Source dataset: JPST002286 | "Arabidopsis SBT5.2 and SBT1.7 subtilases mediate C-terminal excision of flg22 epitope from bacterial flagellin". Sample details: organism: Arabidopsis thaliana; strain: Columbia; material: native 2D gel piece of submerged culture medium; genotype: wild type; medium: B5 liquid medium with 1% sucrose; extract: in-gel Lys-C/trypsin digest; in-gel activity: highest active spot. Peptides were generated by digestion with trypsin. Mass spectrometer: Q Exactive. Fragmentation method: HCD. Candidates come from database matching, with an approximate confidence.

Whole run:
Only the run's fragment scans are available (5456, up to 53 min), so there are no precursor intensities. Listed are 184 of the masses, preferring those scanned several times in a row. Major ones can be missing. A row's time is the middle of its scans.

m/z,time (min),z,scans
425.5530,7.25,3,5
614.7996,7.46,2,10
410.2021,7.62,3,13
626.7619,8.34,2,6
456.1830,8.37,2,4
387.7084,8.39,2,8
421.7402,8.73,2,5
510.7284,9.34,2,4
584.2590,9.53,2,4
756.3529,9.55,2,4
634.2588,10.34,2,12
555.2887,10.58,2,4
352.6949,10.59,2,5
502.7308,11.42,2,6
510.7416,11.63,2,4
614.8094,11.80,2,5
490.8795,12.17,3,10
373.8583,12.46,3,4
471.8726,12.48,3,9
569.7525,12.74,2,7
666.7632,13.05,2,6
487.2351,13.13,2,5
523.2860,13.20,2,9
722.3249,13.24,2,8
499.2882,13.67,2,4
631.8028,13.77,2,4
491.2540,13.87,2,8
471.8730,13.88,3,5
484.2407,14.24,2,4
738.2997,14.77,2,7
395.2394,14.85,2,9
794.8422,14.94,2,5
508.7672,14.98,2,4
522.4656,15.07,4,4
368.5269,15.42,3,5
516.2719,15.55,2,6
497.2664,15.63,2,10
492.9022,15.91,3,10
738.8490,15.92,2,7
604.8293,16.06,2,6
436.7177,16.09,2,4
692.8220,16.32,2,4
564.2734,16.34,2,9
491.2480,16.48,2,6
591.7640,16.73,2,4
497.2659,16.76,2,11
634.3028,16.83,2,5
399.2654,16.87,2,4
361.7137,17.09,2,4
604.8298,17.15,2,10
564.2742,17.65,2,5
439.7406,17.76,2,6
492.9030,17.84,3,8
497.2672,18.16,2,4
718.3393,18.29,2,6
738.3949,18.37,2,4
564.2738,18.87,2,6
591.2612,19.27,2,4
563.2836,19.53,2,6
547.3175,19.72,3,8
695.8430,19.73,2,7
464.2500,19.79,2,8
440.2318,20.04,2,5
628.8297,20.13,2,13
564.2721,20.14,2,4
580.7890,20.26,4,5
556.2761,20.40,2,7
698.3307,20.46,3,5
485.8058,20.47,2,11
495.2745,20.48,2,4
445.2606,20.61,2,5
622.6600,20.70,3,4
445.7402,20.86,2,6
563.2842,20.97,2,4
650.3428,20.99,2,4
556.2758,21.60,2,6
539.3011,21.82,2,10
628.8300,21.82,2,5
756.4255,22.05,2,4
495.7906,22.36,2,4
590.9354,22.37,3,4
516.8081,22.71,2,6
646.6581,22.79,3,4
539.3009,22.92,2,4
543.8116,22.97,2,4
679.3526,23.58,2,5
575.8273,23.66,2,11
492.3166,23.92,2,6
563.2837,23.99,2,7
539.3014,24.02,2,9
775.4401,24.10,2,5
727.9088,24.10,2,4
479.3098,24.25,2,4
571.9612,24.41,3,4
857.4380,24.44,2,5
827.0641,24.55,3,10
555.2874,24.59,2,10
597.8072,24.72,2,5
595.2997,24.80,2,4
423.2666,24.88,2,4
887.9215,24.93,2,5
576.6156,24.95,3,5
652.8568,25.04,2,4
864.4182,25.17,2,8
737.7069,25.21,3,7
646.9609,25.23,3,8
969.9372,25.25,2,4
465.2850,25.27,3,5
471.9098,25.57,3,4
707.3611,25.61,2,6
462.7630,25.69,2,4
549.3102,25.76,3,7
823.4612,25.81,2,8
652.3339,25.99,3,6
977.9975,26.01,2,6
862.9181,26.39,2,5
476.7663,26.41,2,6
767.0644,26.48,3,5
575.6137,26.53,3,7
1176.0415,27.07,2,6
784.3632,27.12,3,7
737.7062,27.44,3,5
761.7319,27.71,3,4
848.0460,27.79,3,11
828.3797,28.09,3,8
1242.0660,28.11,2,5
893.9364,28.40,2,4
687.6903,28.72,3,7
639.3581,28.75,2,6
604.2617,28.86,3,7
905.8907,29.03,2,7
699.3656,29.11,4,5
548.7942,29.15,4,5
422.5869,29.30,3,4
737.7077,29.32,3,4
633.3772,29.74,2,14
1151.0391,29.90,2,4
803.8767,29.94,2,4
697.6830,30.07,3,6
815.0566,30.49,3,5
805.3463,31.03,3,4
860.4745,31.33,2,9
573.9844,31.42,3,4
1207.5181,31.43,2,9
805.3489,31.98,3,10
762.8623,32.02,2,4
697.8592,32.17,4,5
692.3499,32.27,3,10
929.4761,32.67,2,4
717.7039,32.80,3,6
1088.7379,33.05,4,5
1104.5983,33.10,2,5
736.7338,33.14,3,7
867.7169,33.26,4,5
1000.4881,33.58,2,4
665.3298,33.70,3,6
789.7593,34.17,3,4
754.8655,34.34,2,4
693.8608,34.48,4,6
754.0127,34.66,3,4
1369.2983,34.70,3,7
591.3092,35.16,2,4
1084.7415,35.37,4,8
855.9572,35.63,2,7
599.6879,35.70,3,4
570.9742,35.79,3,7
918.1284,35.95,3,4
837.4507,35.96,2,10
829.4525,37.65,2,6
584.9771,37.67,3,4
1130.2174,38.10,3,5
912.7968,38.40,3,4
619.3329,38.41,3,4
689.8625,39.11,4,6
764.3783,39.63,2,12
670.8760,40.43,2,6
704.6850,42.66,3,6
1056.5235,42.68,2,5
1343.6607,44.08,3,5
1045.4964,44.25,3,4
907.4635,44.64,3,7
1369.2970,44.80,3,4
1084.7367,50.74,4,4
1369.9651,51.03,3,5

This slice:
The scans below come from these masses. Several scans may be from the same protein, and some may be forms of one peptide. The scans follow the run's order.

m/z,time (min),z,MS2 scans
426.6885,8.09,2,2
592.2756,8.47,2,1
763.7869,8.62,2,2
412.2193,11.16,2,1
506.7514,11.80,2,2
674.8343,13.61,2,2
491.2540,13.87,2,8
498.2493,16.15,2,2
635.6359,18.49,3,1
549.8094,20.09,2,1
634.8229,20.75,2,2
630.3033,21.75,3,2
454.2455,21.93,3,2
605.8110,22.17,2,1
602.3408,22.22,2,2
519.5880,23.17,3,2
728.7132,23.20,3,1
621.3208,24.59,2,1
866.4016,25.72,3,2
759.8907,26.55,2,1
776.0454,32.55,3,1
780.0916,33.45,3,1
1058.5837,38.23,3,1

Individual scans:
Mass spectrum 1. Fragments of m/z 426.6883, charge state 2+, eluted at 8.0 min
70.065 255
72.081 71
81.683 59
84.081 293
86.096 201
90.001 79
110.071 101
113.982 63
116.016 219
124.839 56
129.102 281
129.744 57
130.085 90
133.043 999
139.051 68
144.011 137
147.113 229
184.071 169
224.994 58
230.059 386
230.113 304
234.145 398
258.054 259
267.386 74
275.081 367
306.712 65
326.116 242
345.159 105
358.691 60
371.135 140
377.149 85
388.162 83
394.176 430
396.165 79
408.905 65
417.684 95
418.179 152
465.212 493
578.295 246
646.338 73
Top candidate: C(cam)NLAC(cam)SK
Match confidence: 99%
Protein: HIPL2 protein (HIPL2, Q94F08, Arabidopsis thaliana)
Peaks accounted for: {"y(1)": 147.113, "y(2)": 234.145, "y(3)": 394.176, "y(4)": 465.212, "y(5)": 578.295, "b(2)": 275.081, "b(3)": 388.162, "y(1)-H2O": 129.102, "y(1)-NH3": 130.085, "y(3)-NH3": 377.149, "b(2)-NH3": 258.054, "b(3)-NH3": 371.135, "a(1)": 133.043, "precursor-H2O²⁺": 417.684, "precursor-NH3²⁺": 418.179, "int(LAC(cam))": 345.159, "imm(K-NH3)": 84.081, "imm(L/I)": 86.096}

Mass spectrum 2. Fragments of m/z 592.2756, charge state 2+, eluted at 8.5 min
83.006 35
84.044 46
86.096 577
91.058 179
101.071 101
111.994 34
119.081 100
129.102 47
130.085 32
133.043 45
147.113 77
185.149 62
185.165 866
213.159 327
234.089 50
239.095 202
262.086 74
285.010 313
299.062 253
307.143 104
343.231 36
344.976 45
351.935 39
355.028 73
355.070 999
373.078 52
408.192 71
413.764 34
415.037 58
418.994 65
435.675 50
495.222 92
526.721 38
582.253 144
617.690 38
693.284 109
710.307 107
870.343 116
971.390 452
Top candidate: LVTC(cam)QSSTC(cam)K
Match confidence: 99%
Protein: Eukaryotic aspartyl protease family protein (At5g19110, A0A1P8BDM1, Arabidopsis thaliana)
Peaks accounted for: {"y(1)": 147.113, "y(2)": 307.143, "y(3)": 408.192, "y(4)": 495.222, "y(5)": 582.253, "y(6)": 710.307, "y(7)": 870.343, "y(7)²⁺": 435.675, "y(8)": 971.390, "b(2)": 213.159, "y(1)-H2O": 129.102, "y(1)-NH3": 130.085, "y(6)-NH3": 693.284, "a(2)": 185.165, "int(TC(cam)-CO)": 234.089, "int(TC(cam))": 262.086, "imm(Q-NH3)": 84.044, "imm(L/I)": 86.096, "imm(Q)": 101.071, "imm(C(cam))": 133.043}

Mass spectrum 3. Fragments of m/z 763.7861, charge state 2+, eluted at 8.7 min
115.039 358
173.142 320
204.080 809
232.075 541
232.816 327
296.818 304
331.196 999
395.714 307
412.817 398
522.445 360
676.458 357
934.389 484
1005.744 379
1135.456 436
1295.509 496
Top candidate: C(cam)AC(cam)NSDVNC(cam)DPSK
Match confidence: 90%
Protein: HIPL2 protein (HIPL2, Q94F08, Arabidopsis thaliana)
Peaks accounted for: {"y(3)": 331.196, "y(8)": 934.389, "y(10)": 1135.456, "y(11)": 1295.509, "b(2)": 232.075, "a(2)": 204.080}

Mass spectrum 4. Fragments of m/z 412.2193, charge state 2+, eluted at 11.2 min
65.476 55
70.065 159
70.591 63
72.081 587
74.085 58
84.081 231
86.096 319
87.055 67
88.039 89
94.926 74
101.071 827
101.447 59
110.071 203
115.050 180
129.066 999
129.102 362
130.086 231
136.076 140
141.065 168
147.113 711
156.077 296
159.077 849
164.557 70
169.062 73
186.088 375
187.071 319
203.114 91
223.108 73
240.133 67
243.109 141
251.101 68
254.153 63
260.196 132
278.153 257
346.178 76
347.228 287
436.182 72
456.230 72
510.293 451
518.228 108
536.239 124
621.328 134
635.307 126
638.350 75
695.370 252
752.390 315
Top candidate: AGGQYSLK
Match confidence: 99%
Protein: Fasciclin-like arabinogalactan protein 7 (FLA7, Q9SJ81, Arabidopsis thaliana)
Peaks accounted for: {"y(1)": 147.113, "y(2)": 260.196, "y(3)": 347.228, "y(4)": 510.293, "y(5)": 638.350, "y(6)": 695.370, "y(7)": 752.390, "b(2)": 129.066, "b(3)": 186.088, "y(1)-H2O": 129.102, "y(1)-NH3": 130.086, "y(5)-NH3": 621.328, "a(2)": 101.071, "int(GG-CO)": 87.055, "int(GG)": 115.050, "int(YS-CO)": 223.108, "int(GGQ)": 243.109, "int(YS)": 251.101, "int(GQYS)": 436.182, "imm(K-NH3)": 84.081, "imm(L/I)": 86.096, "imm(Y)": 136.076}

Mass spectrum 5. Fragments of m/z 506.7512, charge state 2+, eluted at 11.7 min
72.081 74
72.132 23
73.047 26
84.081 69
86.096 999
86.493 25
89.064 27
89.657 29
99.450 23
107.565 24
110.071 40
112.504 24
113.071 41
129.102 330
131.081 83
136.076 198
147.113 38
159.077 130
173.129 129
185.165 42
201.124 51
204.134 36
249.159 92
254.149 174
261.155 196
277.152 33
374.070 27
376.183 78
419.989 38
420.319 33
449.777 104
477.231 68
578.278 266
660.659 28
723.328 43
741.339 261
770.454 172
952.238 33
Top candidate: ASLYTTDGGK
Match confidence: 50%
Runners-up: ASIYTTDGGK (prob. 50%)
The sequence fits with Ile and with Leu.
Protein: Eukaryotic aspartyl protease family protein (At5g19110, A0A1P8BDM1, Arabidopsis thaliana)
Peaks accounted for (first sequence): {"y(1)": 147.113, "y(2)": 204.134, "y(3)": 261.155, "y(4)": 376.183, "y(5)": 477.231, "y(6)": 578.278, "y(7)": 741.339, "b(2)": 159.077, "y(1)-H2O": 129.102, "y(7)-H2O": 723.328, "b(3)-H2O": 254.149, "a(2)": 131.081, "int(SL-CO)": 173.129, "int(SL)": 201.124, "imm(K-NH3)": 84.081, "imm(L/I)": 86.096, "imm(Y)": 136.076}

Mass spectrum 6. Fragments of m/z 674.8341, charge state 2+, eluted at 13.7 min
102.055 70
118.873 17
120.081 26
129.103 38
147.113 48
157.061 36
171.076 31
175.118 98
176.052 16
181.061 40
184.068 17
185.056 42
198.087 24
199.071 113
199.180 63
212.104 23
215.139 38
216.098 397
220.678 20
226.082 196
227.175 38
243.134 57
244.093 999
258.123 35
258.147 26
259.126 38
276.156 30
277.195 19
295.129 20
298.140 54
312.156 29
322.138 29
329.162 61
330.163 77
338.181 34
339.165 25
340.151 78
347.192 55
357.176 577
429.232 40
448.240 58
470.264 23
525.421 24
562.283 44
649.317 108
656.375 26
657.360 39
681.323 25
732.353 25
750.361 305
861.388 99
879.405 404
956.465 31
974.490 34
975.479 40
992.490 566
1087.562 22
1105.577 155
Top candidate: NEILETSNTAEK
Match confidence: 99%
Protein: Cystine lyase CORI3 (CORI3, Q9SUR6, Arabidopsis thaliana)
Peaks accounted for: {"y(1)": 147.113, "y(2)": 276.156, "y(3)": 347.192, "y(4)": 448.240, "y(5)": 562.283, "y(6)": 649.317, "y(7)": 750.361, "y(8)": 879.405, "y(9)": 992.490, "y(10)": 1105.577, "b(2)": 244.093, "b(3)": 357.176, "b(4)": 470.264, "y(1)-H2O": 129.103, "y(2)-H2O": 258.147, "y(2)-NH3": 259.126, "y(3)-NH3": 330.163, "y(7)-H2O": 732.353, "y(8)-H2O": 861.388, "y(10)-H2O": 1087.562, "b(2)-H2O": 226.082, "b(3)-H2O": 339.165, "b(3)-NH3": 340.151, "a(2)": 216.098, "int(IL-CO)": 199.180, "int(EI-CO)": 215.139, "int(IL)": 227.175, "int(EI)": 243.134, "imm(E)": 102.055}

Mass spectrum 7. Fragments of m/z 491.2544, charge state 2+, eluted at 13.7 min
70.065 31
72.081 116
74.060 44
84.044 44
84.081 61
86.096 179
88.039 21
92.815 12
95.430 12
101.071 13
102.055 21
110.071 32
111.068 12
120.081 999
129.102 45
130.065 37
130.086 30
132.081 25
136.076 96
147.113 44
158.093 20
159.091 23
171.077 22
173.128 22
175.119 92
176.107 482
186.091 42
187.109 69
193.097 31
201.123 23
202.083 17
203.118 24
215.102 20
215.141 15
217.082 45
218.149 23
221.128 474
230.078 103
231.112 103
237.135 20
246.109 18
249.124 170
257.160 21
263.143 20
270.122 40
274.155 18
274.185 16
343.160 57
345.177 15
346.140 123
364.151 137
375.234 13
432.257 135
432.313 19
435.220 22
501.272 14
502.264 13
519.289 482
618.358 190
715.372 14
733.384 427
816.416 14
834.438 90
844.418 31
Top candidate: FTDVSGTVR
Match confidence: 99%
Protein: Fasciclin-like arabinogalactan protein 7 (FLA7, Q9SJ81, Arabidopsis thaliana)
Peaks accounted for: {"y(1)": 175.119, "y(2)": 274.185, "y(3)": 375.234, "y(4)": 432.257, "y(5)": 519.289, "y(6)": 618.358, "y(7)": 733.384, "y(8)": 834.438, "b(2)": 249.124, "b(3)": 364.151, "y(1)-NH3": 158.093, "y(2)-NH3": 257.160, "y(5)-NH3": 502.264, "y(7)-H2O": 715.372, "y(8)-H2O": 816.416, "b(2)-H2O": 231.112, "b(3)-H2O": 346.140, "a(2)": 221.128, "int(TV-CO)": 173.128, "int(VS)": 187.109, "int(TV)": 201.123, "int(DV)": 215.102, "int(TD)": 217.082, "int(SGT)": 246.109, "int(VSGT)": 345.177, "imm(V)": 72.081, "imm(T)": 74.060, "imm(D)": 88.039, "imm(F)": 120.081}

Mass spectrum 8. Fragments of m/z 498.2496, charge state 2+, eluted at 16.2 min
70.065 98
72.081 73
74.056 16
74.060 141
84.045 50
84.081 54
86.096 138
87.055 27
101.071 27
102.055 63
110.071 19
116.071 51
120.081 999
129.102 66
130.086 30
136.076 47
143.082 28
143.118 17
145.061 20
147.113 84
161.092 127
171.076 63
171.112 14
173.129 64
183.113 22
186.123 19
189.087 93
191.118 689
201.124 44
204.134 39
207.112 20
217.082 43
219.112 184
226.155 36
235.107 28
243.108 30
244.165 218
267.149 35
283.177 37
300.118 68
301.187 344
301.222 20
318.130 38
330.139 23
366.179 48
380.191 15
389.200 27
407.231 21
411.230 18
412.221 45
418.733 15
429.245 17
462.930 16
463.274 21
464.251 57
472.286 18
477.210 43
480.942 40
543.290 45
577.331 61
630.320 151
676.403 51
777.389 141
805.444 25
Top candidate: AFFSNQPGK
Match confidence: 99%
Protein: HIPL2 protein (HIPL2, Q94F08, Arabidopsis thaliana)
Peaks accounted for: {"y(1)": 147.113, "y(2)": 204.134, "y(3)": 301.187, "y(4)": 429.245, "y(5)": 543.290, "y(6)": 630.320, "y(7)": 777.389, "y(7)²⁺": 389.200, "b(2)": 219.112, "b(3)": 366.179, "y(1)-H2O": 129.102, "y(1)-NH3": 130.086, "y(2)-H2O": 186.123, "y(3)-H2O": 283.177, "y(4)-NH3": 412.221, "y(7)-H2O²⁺": 380.191, "a(2)": 191.118, "int(FS-CO)": 207.112, "int(FS)": 235.107, "int(NQ)": 243.108, "int(SNQ)": 330.139, "int(FSNQ)": 477.210, "imm(P)": 70.065, "imm(Q-NH3)": 84.045, "imm(K-NH3)": 84.081, "imm(N)": 87.055, "imm(Q)": 101.071, "imm(F)": 120.081}
Probable co-eluting peptide: TSEVIGYPK, 2+, precursor 497.26. Ions: b(2) 189.087, y(2) 244.165, b(3) 318.130, y(3) 407.231, y(4) 464.251, y(5) 577.331, y(6) 676.403, y(7) 805.444

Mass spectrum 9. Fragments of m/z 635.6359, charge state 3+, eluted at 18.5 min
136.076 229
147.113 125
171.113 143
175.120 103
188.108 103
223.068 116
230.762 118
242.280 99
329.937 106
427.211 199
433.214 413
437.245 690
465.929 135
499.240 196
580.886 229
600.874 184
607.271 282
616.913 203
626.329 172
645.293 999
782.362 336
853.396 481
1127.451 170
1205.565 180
Top candidate: IGTGSYLNM(ox)VAHPDGSNR
Match confidence: 90%
Protein: HIPL2 protein (HIPL2, Q94F08, Arabidopsis thaliana)
Peaks accounted for: {"y(1)": 175.120, "y(4)": 433.214, "y(6)": 645.293, "y(7)": 782.362, "y(8)": 853.396, "y(11)²⁺": 607.271, "b(2)": 171.113, "imm(Y)": 136.076}

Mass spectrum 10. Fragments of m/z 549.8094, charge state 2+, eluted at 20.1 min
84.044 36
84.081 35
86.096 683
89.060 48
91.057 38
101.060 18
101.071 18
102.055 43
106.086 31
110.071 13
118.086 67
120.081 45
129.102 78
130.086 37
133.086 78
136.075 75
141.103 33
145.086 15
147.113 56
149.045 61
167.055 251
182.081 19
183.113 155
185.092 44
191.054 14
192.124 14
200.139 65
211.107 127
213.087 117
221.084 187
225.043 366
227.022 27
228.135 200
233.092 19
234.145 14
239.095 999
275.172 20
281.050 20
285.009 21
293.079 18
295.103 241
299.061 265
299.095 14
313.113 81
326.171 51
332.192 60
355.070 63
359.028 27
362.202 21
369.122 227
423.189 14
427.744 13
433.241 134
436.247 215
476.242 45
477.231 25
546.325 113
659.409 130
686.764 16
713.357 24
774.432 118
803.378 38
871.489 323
Top candidate: LNPDLLTGGAK
Match confidence: 99%
Protein: Eukaryotic aspartyl protease family protein (At5g19110, A0A1P8BDM1, Arabidopsis thaliana)
Peaks accounted for: {"y(1)": 147.113, "y(3)": 275.172, "y(4)": 332.192, "y(5)": 433.241, "y(6)": 546.325, "y(7)": 659.409, "y(8)": 774.432, "y(9)": 871.489, "y(9)²⁺": 436.247, "b(2)": 228.135, "y(1)-H2O": 129.102, "y(1)-NH3": 130.086, "b(2)-NH3": 211.107, "b(4)-NH3": 423.189, "a(2)": 200.139, "int(PDL)": 326.171, "imm(K-NH3)": 84.081, "imm(L/I)": 86.096}

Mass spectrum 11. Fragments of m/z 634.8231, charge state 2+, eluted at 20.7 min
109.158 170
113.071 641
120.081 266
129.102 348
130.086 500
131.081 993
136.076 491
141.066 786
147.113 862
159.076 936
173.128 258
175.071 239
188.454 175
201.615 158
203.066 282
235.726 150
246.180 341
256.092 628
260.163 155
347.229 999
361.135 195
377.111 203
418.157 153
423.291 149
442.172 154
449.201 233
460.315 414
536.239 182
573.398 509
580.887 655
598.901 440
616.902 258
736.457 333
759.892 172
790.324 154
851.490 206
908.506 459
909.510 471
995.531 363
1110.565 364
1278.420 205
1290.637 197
Top candidate: GTDSGDYLITVK
Match confidence: 99%
Protein: Eukaryotic aspartyl protease family protein (At5g19110, A0A1P8BDM1, Arabidopsis thaliana)
Peaks accounted for: {"y(1)": 147.113, "y(2)": 246.180, "y(3)": 347.229, "y(4)": 460.315, "y(5)": 573.398, "y(6)": 736.457, "y(7)": 851.490, "y(8)": 908.506, "y(9)": 995.531, "y(10)": 1110.565, "b(2)": 159.076, "b(4)": 361.135, "b(5)": 418.157, "y(1)-H2O": 129.102, "y(1)-NH3": 130.086, "b(2)-H2O": 141.066, "b(3)-H2O": 256.092, "a(2)": 131.081, "int(DS-CO)": 175.071, "int(DS)": 203.066, "int(GDYL)": 449.201, "imm(Y)": 136.076, "y(8) M+1": 909.510}

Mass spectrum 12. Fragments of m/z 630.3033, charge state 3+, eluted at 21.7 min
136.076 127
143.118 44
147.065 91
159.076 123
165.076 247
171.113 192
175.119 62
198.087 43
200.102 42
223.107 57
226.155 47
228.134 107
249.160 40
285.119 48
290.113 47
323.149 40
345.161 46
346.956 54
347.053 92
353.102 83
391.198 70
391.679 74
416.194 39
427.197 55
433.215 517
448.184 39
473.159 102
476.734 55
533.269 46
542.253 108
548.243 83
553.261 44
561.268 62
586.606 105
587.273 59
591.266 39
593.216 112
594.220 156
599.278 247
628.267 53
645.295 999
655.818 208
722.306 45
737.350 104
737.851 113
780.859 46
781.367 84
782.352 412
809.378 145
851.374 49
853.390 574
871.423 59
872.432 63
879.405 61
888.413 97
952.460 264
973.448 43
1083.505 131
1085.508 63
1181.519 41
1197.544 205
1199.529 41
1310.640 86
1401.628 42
Relative to scan 9, the neutral mass is about 16.00 Da lighter. Shared peaks include that scan's b(2), y(1), y(4), y(6), y(7) and y(8). Moved by the same mass, divided by the ion's charge: scan 9's y(11)²⁺ to 599.278.
Top candidate: IGTGSYLNMVAHPDGSNR
Match confidence: 99%
Protein: HIPL2 protein (HIPL2, Q94F08, Arabidopsis thaliana)
Peaks accounted for: {"y(1)": 175.119, "y(4)": 433.215, "y(5)": 548.243, "y(6)": 645.295, "y(6)²⁺": 323.149, "y(7)": 782.352, "y(7)²⁺": 391.679, "y(8)": 853.390, "y(8)²⁺": 427.197, "y(9)": 952.460, "y(9)²⁺": 476.734, "y(10)": 1083.505, "y(10)²⁺": 542.253, "y(11)": 1197.544, "y(11)²⁺": 599.278, "y(12)": 1310.640, "y(12)²⁺": 655.818, "y(13)²⁺": 737.350, "y(14)²⁺": 780.859, "y(15)²⁺": 809.378, "y(17)²⁺": 888.413, "b(2)": 171.113, "y(4)-NH3": 416.194, "y(6)-NH3": 628.267, "y(17)-H2O²⁺": 879.405, "b(6)-H2O": 561.268, "a(2)": 143.118, "int(GT)": 159.076, "int(LN)": 228.134, "int(NMV)": 345.161, "int(YLN)": 391.198, "imm(Y)": 136.076, "y(13)²⁺ M+1": 737.851}

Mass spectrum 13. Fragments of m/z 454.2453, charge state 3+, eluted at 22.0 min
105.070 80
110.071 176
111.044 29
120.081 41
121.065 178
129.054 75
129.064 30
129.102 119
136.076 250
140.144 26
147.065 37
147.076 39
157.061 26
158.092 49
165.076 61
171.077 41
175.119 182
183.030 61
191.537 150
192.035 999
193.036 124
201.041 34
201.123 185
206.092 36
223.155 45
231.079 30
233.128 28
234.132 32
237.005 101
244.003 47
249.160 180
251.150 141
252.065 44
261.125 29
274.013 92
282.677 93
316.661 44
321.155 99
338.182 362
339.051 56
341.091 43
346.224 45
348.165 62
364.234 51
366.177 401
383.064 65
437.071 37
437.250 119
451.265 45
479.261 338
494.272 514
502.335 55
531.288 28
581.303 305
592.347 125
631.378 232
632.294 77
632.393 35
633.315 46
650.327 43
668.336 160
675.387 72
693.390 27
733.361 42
Top candidate: DIHLLTSSGVYR
Match confidence: 99%
Protein: HIPL2 protein (HIPL2, Q94F08, Arabidopsis thaliana)
Peaks accounted for: {"y(1)": 175.119, "y(2)": 338.182, "y(3)": 437.250, "y(4)": 494.272, "y(5)": 581.303, "y(6)": 668.336, "b(3)": 366.177, "b(4)": 479.261, "b(5)": 592.347, "b(6)": 693.390, "y(1)-NH3": 158.092, "y(2)-NH3": 321.155, "y(6)-H2O": 650.327, "b(3)-H2O": 348.165, "b(6)-H2O": 675.387, "a(2)": 201.123, "a(4)": 451.265, "int(IH-CO)": 223.155, "int(IH)": 251.150, "int(IHL)": 364.234, "imm(H)": 110.071, "imm(Y)": 136.076}

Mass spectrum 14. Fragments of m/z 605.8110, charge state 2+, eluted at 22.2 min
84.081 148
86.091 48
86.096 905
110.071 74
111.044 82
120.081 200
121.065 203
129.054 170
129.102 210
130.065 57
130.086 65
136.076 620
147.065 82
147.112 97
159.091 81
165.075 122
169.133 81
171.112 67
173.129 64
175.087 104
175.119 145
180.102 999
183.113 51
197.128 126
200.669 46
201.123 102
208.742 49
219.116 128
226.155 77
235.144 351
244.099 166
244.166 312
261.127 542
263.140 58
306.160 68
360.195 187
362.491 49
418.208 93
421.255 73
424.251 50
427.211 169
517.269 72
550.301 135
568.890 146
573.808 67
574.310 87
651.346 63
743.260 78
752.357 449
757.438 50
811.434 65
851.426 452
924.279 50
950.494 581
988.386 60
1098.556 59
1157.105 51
Top candidate: IM(ox)VVSDEVFR
Match confidence: 99%
Protein: Cystine lyase CORI3 (CORI3, Q9SUR6, Arabidopsis thaliana)
Peaks accounted for: {"y(1)": 175.119, "y(3)": 421.255, "y(4)": 550.301, "y(6)": 752.357, "y(7)": 851.426, "y(8)": 950.494, "b(2)": 261.127, "b(3)": 360.195, "b(2)-CH4SO": 197.128, "precursor-CH4SO²⁺": 573.808, "imm(L/I)": 86.096, "imm(F)": 120.081, "precursor-CH4SO²⁺ M+1": 574.310}

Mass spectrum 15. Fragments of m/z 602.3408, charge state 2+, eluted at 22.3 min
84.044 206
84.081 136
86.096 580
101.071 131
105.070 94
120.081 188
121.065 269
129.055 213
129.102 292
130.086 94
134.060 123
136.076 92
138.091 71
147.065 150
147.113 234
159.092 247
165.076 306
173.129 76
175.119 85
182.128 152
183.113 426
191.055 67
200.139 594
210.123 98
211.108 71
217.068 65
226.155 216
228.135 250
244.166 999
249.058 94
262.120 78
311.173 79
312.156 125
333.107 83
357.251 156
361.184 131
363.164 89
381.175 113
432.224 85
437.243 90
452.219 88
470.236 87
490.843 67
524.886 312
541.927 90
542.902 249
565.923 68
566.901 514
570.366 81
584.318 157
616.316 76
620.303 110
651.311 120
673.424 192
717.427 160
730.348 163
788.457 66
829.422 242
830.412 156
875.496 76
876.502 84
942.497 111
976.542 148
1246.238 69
Top candidate: QVTSAFNVIPK
Match confidence: 99%
Protein: Eukaryotic aspartyl protease family protein (At5g19110, A0A1P8BDM1, Arabidopsis thaliana)
Peaks accounted for: {"y(1)": 147.113, "y(2)": 244.166, "y(3)": 357.251, "y(5)": 570.366, "y(6)": 717.427, "y(7)": 788.457, "y(8)": 875.496, "y(9)": 976.542, "b(2)": 228.135, "y(1)-H2O": 129.102, "y(1)-NH3": 130.086, "y(2)-H2O": 226.155, "b(2)-H2O": 210.123, "b(2)-NH3": 211.108, "b(3)-H2O": 311.173, "b(3)-NH3": 312.156, "b(6)-H2O": 616.316, "b(7)-H2O": 730.348, "b(8)-H2O": 829.422, "b(8)-NH3": 830.412, "b(9)-H2O": 942.497, "a(1)": 101.071, "a(2)": 200.139, "int(FN)": 262.120, "int(FNV)": 361.184, "int(AFNV)": 432.224, "imm(Q-NH3)": 84.044, "imm(K-NH3)": 84.081, "imm(L/I)": 86.096, "imm(F)": 120.081, "y(8) M+1": 876.502}

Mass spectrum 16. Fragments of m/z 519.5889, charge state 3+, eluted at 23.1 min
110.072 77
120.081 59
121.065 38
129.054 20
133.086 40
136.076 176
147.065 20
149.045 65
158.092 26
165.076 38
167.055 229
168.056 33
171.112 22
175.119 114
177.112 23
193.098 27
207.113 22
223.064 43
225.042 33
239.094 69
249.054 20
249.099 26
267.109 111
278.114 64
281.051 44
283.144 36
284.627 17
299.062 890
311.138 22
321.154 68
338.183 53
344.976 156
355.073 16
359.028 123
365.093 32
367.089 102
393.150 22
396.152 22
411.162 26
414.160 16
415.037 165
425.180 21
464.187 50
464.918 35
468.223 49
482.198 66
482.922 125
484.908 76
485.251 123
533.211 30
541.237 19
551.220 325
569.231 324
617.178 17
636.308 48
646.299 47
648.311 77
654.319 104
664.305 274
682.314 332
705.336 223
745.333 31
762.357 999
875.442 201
Top candidate: HEGSASIIGGYFYR
Match confidence: 99%
Protein: HIPL2 protein (HIPL2, Q94F08, Arabidopsis thaliana)
Peaks accounted for: {"y(1)": 175.119, "y(2)": 338.183, "y(3)": 485.251, "y(4)": 648.311, "y(5)": 705.336, "y(6)": 762.357, "y(7)": 875.442, "b(2)": 267.109, "b(4)": 411.162, "b(5)": 482.198, "b(6)": 569.231, "b(7)": 682.314, "y(1)-NH3": 158.092, "y(2)-NH3": 321.154, "y(3)-NH3": 468.223, "y(6)-NH3": 745.333, "b(2)-H2O": 249.099, "b(4)-H2O": 393.150, "b(5)-H2O": 464.187, "b(6)-H2O": 551.220, "b(7)-H2O": 664.305, "a(6)": 541.237, "a(7)": 654.319, "int(IG)": 171.112, "int(GGY)": 278.114, "int(YF-CO)": 283.144, "int(YF)": 311.138, "int(GGYF)": 425.180, "imm(H)": 110.072, "imm(F)": 120.081, "imm(Y)": 136.076}

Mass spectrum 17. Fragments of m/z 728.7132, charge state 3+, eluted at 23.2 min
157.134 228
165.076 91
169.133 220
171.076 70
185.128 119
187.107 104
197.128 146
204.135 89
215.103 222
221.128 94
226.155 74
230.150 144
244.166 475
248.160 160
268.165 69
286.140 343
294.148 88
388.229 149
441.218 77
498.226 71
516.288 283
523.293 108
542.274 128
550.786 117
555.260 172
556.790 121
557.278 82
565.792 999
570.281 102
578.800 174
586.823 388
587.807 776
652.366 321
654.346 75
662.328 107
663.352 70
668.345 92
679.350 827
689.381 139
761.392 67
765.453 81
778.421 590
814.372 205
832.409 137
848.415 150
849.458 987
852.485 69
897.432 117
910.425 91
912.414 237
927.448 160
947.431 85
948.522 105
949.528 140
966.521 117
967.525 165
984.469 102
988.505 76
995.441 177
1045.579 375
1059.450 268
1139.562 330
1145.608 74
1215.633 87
Top candidate: TKVSSSVFSTDPVAVYQVNR
Match confidence: 90%
Protein: Fasciclin-like arabinogalactan protein 7 (FLA7, Q9SJ81, Arabidopsis thaliana)
Peaks accounted for: {"y(3)": 388.229, "y(4)": 516.288, "y(5)": 679.350, "y(6)": 778.421, "y(7)": 849.458, "y(8)": 948.522, "y(9)": 1045.579, "y(9)²⁺": 523.293, "b(2)": 230.150, "b(7)": 689.381, "b(11)": 1139.562, "b(11)²⁺": 570.281, "b(13)²⁺": 668.345, "y(5)-NH3": 662.328, "y(6)-NH3": 761.392, "int(PVA)": 268.165}

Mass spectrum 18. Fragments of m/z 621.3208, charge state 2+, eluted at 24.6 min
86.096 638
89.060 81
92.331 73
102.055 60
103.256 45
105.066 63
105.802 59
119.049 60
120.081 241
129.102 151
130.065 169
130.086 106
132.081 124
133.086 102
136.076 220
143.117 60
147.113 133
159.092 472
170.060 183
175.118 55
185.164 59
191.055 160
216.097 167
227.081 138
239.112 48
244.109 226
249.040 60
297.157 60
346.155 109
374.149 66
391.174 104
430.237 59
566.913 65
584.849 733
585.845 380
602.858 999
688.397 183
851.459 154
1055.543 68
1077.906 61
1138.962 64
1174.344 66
Top candidate: WGFYGANTVVK
Match confidence: 99%
Protein: Eukaryotic aspartyl protease family protein (At5g19110, A0A1P8BDM1, Arabidopsis thaliana)
Peaks accounted for: {"y(1)": 147.113, "y(7)": 688.397, "y(8)": 851.459, "y(10)": 1055.543, "b(2)": 244.109, "b(3)": 391.174, "y(1)-H2O": 129.102, "y(1)-NH3": 130.086, "imm(F)": 120.081, "imm(Y)": 136.076, "imm(W)": 159.092}

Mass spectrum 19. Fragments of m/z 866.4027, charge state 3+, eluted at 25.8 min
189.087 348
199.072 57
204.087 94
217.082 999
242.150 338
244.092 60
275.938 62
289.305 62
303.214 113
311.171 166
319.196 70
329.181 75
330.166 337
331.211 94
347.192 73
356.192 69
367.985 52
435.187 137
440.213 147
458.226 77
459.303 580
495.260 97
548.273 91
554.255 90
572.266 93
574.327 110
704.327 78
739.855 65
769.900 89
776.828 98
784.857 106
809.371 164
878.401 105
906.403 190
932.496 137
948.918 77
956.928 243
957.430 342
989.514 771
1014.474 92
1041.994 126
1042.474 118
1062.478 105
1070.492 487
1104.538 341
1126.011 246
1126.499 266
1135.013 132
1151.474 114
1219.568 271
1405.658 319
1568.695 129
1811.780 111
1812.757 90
Top candidate: SELQGGITGGEYWDDGPNFDGVRK
Match confidence: 99%
Protein: Jacalin-related lectin 8 (JAL8, F4IB94, Arabidopsis thaliana)
Peaks accounted for: {"y(2)": 303.214, "y(4)": 459.303, "y(5)": 574.327, "y(8)": 932.496, "y(9)": 989.514, "y(9)²⁺": 495.260, "y(10)": 1104.538, "y(11)": 1219.568, "y(12)": 1405.658, "y(13)": 1568.695, "y(13)²⁺": 784.857, "y(16)": 1811.780, "y(16)²⁺": 906.403, "y(17)²⁺": 956.928, "y(19)²⁺": 1041.994, "y(20)²⁺": 1070.492, "b(2)": 217.082, "b(3)": 330.166, "b(4)": 458.226, "b(6)": 572.266, "y(21)-NH3²⁺": 1126.011, "b(2)-H2O": 199.072, "b(4)-H2O": 440.213, "b(6)-H2O": 554.255, "a(2)": 189.087, "int(LQ)": 242.150, "int(GGE)": 244.092, "int(GGIT)": 329.181, "int(LQGG)": 356.192, "y(17)²⁺ M+1": 957.430}

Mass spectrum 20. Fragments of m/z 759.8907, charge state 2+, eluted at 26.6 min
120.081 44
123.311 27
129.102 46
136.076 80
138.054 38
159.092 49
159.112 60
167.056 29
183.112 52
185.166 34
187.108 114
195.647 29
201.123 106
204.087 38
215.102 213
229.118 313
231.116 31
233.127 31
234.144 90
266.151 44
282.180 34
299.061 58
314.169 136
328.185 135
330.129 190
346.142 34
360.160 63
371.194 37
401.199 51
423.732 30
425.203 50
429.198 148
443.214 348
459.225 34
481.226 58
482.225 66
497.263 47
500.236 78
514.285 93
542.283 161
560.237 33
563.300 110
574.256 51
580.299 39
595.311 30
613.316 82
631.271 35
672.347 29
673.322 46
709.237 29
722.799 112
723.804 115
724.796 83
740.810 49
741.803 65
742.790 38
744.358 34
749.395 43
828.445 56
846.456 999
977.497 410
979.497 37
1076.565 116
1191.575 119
Top candidate: LDVDVMPSVSEISK
Match confidence: 99%
Protein: HIPL2 protein (HIPL2, Q94F08, Arabidopsis thaliana)
Peaks accounted for: {"y(2)": 234.144, "y(5)": 563.300, "y(8)": 846.456, "y(8)²⁺": 423.732, "y(9)": 977.497, "y(10)": 1076.565, "b(2)": 229.118, "b(3)": 328.185, "b(4)": 443.214, "b(5)": 542.283, "b(6)": 673.322, "y(1)-H2O": 129.102, "y(8)-H2O": 828.445, "b(4)-H2O": 425.203, "a(2)": 201.123, "a(5)": 514.285, "int(SV-CO)": 159.112, "int(SV)": 187.108, "int(DV)": 215.102, "int(VM)": 231.116, "int(VDV)": 314.169, "int(DVD)": 330.129, "int(DVM)": 346.142, "int(PSVS)": 371.194, "int(DVDV)": 429.198, "int(PSVSE)": 500.236, "int(PSVSEI)": 613.316}

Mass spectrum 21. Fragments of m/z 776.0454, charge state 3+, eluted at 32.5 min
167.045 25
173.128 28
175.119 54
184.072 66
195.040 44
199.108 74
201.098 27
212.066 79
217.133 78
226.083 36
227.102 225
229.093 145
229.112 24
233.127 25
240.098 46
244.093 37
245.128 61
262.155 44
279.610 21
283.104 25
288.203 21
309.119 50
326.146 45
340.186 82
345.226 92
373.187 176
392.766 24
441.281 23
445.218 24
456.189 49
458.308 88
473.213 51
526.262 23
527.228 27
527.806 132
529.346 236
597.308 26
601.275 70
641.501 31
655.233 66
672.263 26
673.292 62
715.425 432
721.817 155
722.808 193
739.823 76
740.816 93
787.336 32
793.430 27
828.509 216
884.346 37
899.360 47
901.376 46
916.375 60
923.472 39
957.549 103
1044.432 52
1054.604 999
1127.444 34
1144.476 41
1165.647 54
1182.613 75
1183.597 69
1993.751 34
Top candidate: NNPFQGNENEQPEIWALGLR
Match confidence: 99%
Protein: HIPL2 protein (HIPL2, Q94F08, Arabidopsis thaliana)
Peaks accounted for: {"y(1)": 175.119, "y(2)": 288.203, "y(3)": 345.226, "y(4)": 458.308, "y(5)": 529.346, "y(6)": 715.425, "y(7)": 828.509, "y(8)": 957.549, "y(9)": 1054.604, "y(9)²⁺": 527.806, "b(2)": 229.093, "b(3)": 326.146, "b(4)": 473.213, "b(5)": 601.275, "b(8)": 901.376, "b(10)": 1144.476, "y(4)-NH3": 441.281, "y(10)-NH3": 1165.647, "b(2)-NH3": 212.066, "b(3)-NH3": 309.119, "b(4)-NH3": 456.189, "b(8)-NH3": 884.346, "b(10)-NH3": 1127.444, "a(2)": 201.098, "a(4)": 445.218, "int(PE-CO)": 199.108, "int(PF-CO)": 217.133, "int(NE-H2O)": 226.083, "int(PE)": 227.102, "int(NE)": 244.093, "int(PF)": 245.128, "int(PEI)": 340.186, "int(PFQ)": 373.187, "int(PEIWA)": 597.308, "int(PFQGNE)": 673.292}

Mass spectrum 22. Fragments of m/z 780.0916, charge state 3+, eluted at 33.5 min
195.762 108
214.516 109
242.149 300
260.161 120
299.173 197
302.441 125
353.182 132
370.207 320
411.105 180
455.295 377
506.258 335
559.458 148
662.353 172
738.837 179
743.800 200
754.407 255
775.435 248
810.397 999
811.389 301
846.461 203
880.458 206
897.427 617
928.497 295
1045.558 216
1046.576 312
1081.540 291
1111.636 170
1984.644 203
Top candidate: ALQGLPPPVDGVLALSPGSSSFTK
Match confidence: 90%
Protein: Eukaryotic aspartyl protease family protein (At5g19110, A0A1P8BDM1, Arabidopsis thaliana)
Peaks accounted for: {"y(8)": 810.397, "y(9)": 897.427, "y(11)": 1081.540, "y(19)²⁺": 928.497, "b(4)": 370.207, "b(11)": 1045.558, "b(4)-NH3": 353.182, "int(PPPVD)": 506.258}

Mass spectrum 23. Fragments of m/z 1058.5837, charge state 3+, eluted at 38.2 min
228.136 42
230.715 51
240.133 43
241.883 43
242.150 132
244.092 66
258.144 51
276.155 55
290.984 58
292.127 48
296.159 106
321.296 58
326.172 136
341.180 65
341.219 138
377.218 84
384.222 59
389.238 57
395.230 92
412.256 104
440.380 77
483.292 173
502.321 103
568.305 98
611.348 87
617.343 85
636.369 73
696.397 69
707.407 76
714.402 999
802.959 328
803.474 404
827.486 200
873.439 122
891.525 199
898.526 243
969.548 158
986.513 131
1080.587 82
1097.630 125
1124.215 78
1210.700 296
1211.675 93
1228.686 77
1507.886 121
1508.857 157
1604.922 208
Top candidate: VLQAAQDFLQINNNPPTVIQAAIPDILEK
Match confidence: 99%
Protein: Cystine lyase CORI3 (CORI3, Q9SUR6, Arabidopsis thaliana)
Peaks accounted for: {"y(2)": 276.155, "y(3)": 389.238, "y(4)": 502.321, "y(5)": 617.343, "y(6)": 714.402, "y(7)": 827.486, "y(8)": 898.526, "y(9)": 969.548, "y(10)": 1097.630, "y(11)": 1210.700, "y(14)": 1507.886, "y(15)": 1604.922, "y(15)²⁺": 802.959, "b(3)": 341.219, "b(4)": 412.256, "b(5)": 483.292, "b(6)": 611.348, "b(8)": 873.439, "b(9)": 986.513, "y(2)-H2O": 258.144, "y(6)-H2O": 696.397, "y(10)-NH3": 1080.587, "b(4)-NH3": 395.230, "int(IN)": 228.136, "int(LQ)": 242.150, "int(QD)": 244.092, "int(PPT)": 296.159, "int(IPD)": 326.172, "int(LQAA)": 384.222, "int(PPTVIQ)": 636.369}

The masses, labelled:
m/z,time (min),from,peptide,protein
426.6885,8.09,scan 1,C(cam)NLAC(cam)SK,HIPL2
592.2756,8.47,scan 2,LVTC(cam)QSSTC(cam)K,Eukaryotic aspartyl protease family protein (A0A1P8BDM1)
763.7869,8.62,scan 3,C(cam)AC(cam)NSDVNC(cam)DPSK,HIPL2
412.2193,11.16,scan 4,AGGQYSLK,FLA7
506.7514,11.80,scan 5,ASLYTTDGGK (I or L uncertain),Eukaryotic aspartyl protease family protein (A0A1P8BDM1)
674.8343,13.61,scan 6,NEILETSNTAEK,CORI3
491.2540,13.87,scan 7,FTDVSGTVR,FLA7
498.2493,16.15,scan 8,AFFSNQPGK,HIPL2
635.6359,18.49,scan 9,IGTGSYLNM(ox)VAHPDGSNR,HIPL2
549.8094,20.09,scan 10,LNPDLLTGGAK,Eukaryotic aspartyl protease family protein (A0A1P8BDM1)
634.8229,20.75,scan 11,GTDSGDYLITVK,Eukaryotic aspartyl protease family protein (A0A1P8BDM1)
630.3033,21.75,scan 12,IGTGSYLNMVAHPDGSNR,HIPL2
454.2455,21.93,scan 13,DIHLLTSSGVYR,HIPL2
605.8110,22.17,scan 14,IM(ox)VVSDEVFR,CORI3
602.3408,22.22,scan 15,QVTSAFNVIPK,Eukaryotic aspartyl protease family protein (A0A1P8BDM1)
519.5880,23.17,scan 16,HEGSASIIGGYFYR,HIPL2
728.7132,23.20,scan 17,TKVSSSVFSTDPVAVYQVNR,FLA7
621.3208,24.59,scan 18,WGFYGANTVVK,Eukaryotic aspartyl protease family protein (A0A1P8BDM1)
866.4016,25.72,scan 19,SELQGGITGGEYWDDGPNFDGVRK,JAL8
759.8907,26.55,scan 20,LDVDVMPSVSEISK,HIPL2
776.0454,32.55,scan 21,NNPFQGNENEQPEIWALGLR,HIPL2
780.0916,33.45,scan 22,ALQGLPPPVDGVLALSPGSSSFTK,Eukaryotic aspartyl protease family protein (A0A1P8BDM1)
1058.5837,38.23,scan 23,VLQAAQDFLQINNNPPTVIQAAIPDILEK,CORI3

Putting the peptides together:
- Scans 1, 3, 8, 9, 12, 13, 16, 20 and 21: 8 peptides of HIPL2 protein (HIPL2, Q94F08, Arabidopsis thaliana). These scans cover residues 208-234, 305-317, 412-425, 437-456, 535-548, 625-636 and 643-649 of its 696 residues.
- Scans 2, 5, 10, 11, 15, 18 and 22: 7 peptides of Eukaryotic aspartyl protease family protein (At5g19110, A0A1P8BDM1, Arabidopsis thaliana). These scans cover residues 115-124, 159-168, 187-221, 262-273, 284-294 and 369-379 of its 441 residues.
- Scans 4, 7 and 17: 3 peptides of Fasciclin-like arabinogalactan protein 7 (FLA7, Q9SJ81, Arabidopsis thaliana). These scans cover residues 141-157 and 165-184 of its 254 residues.
- Scans 6, 14 and 23: 3 peptides of Cystine lyase CORI3 (CORI3, Q9SUR6, Arabidopsis thaliana). These scans cover residues 48-59, 207-216 and 271-299 of its 422 residues.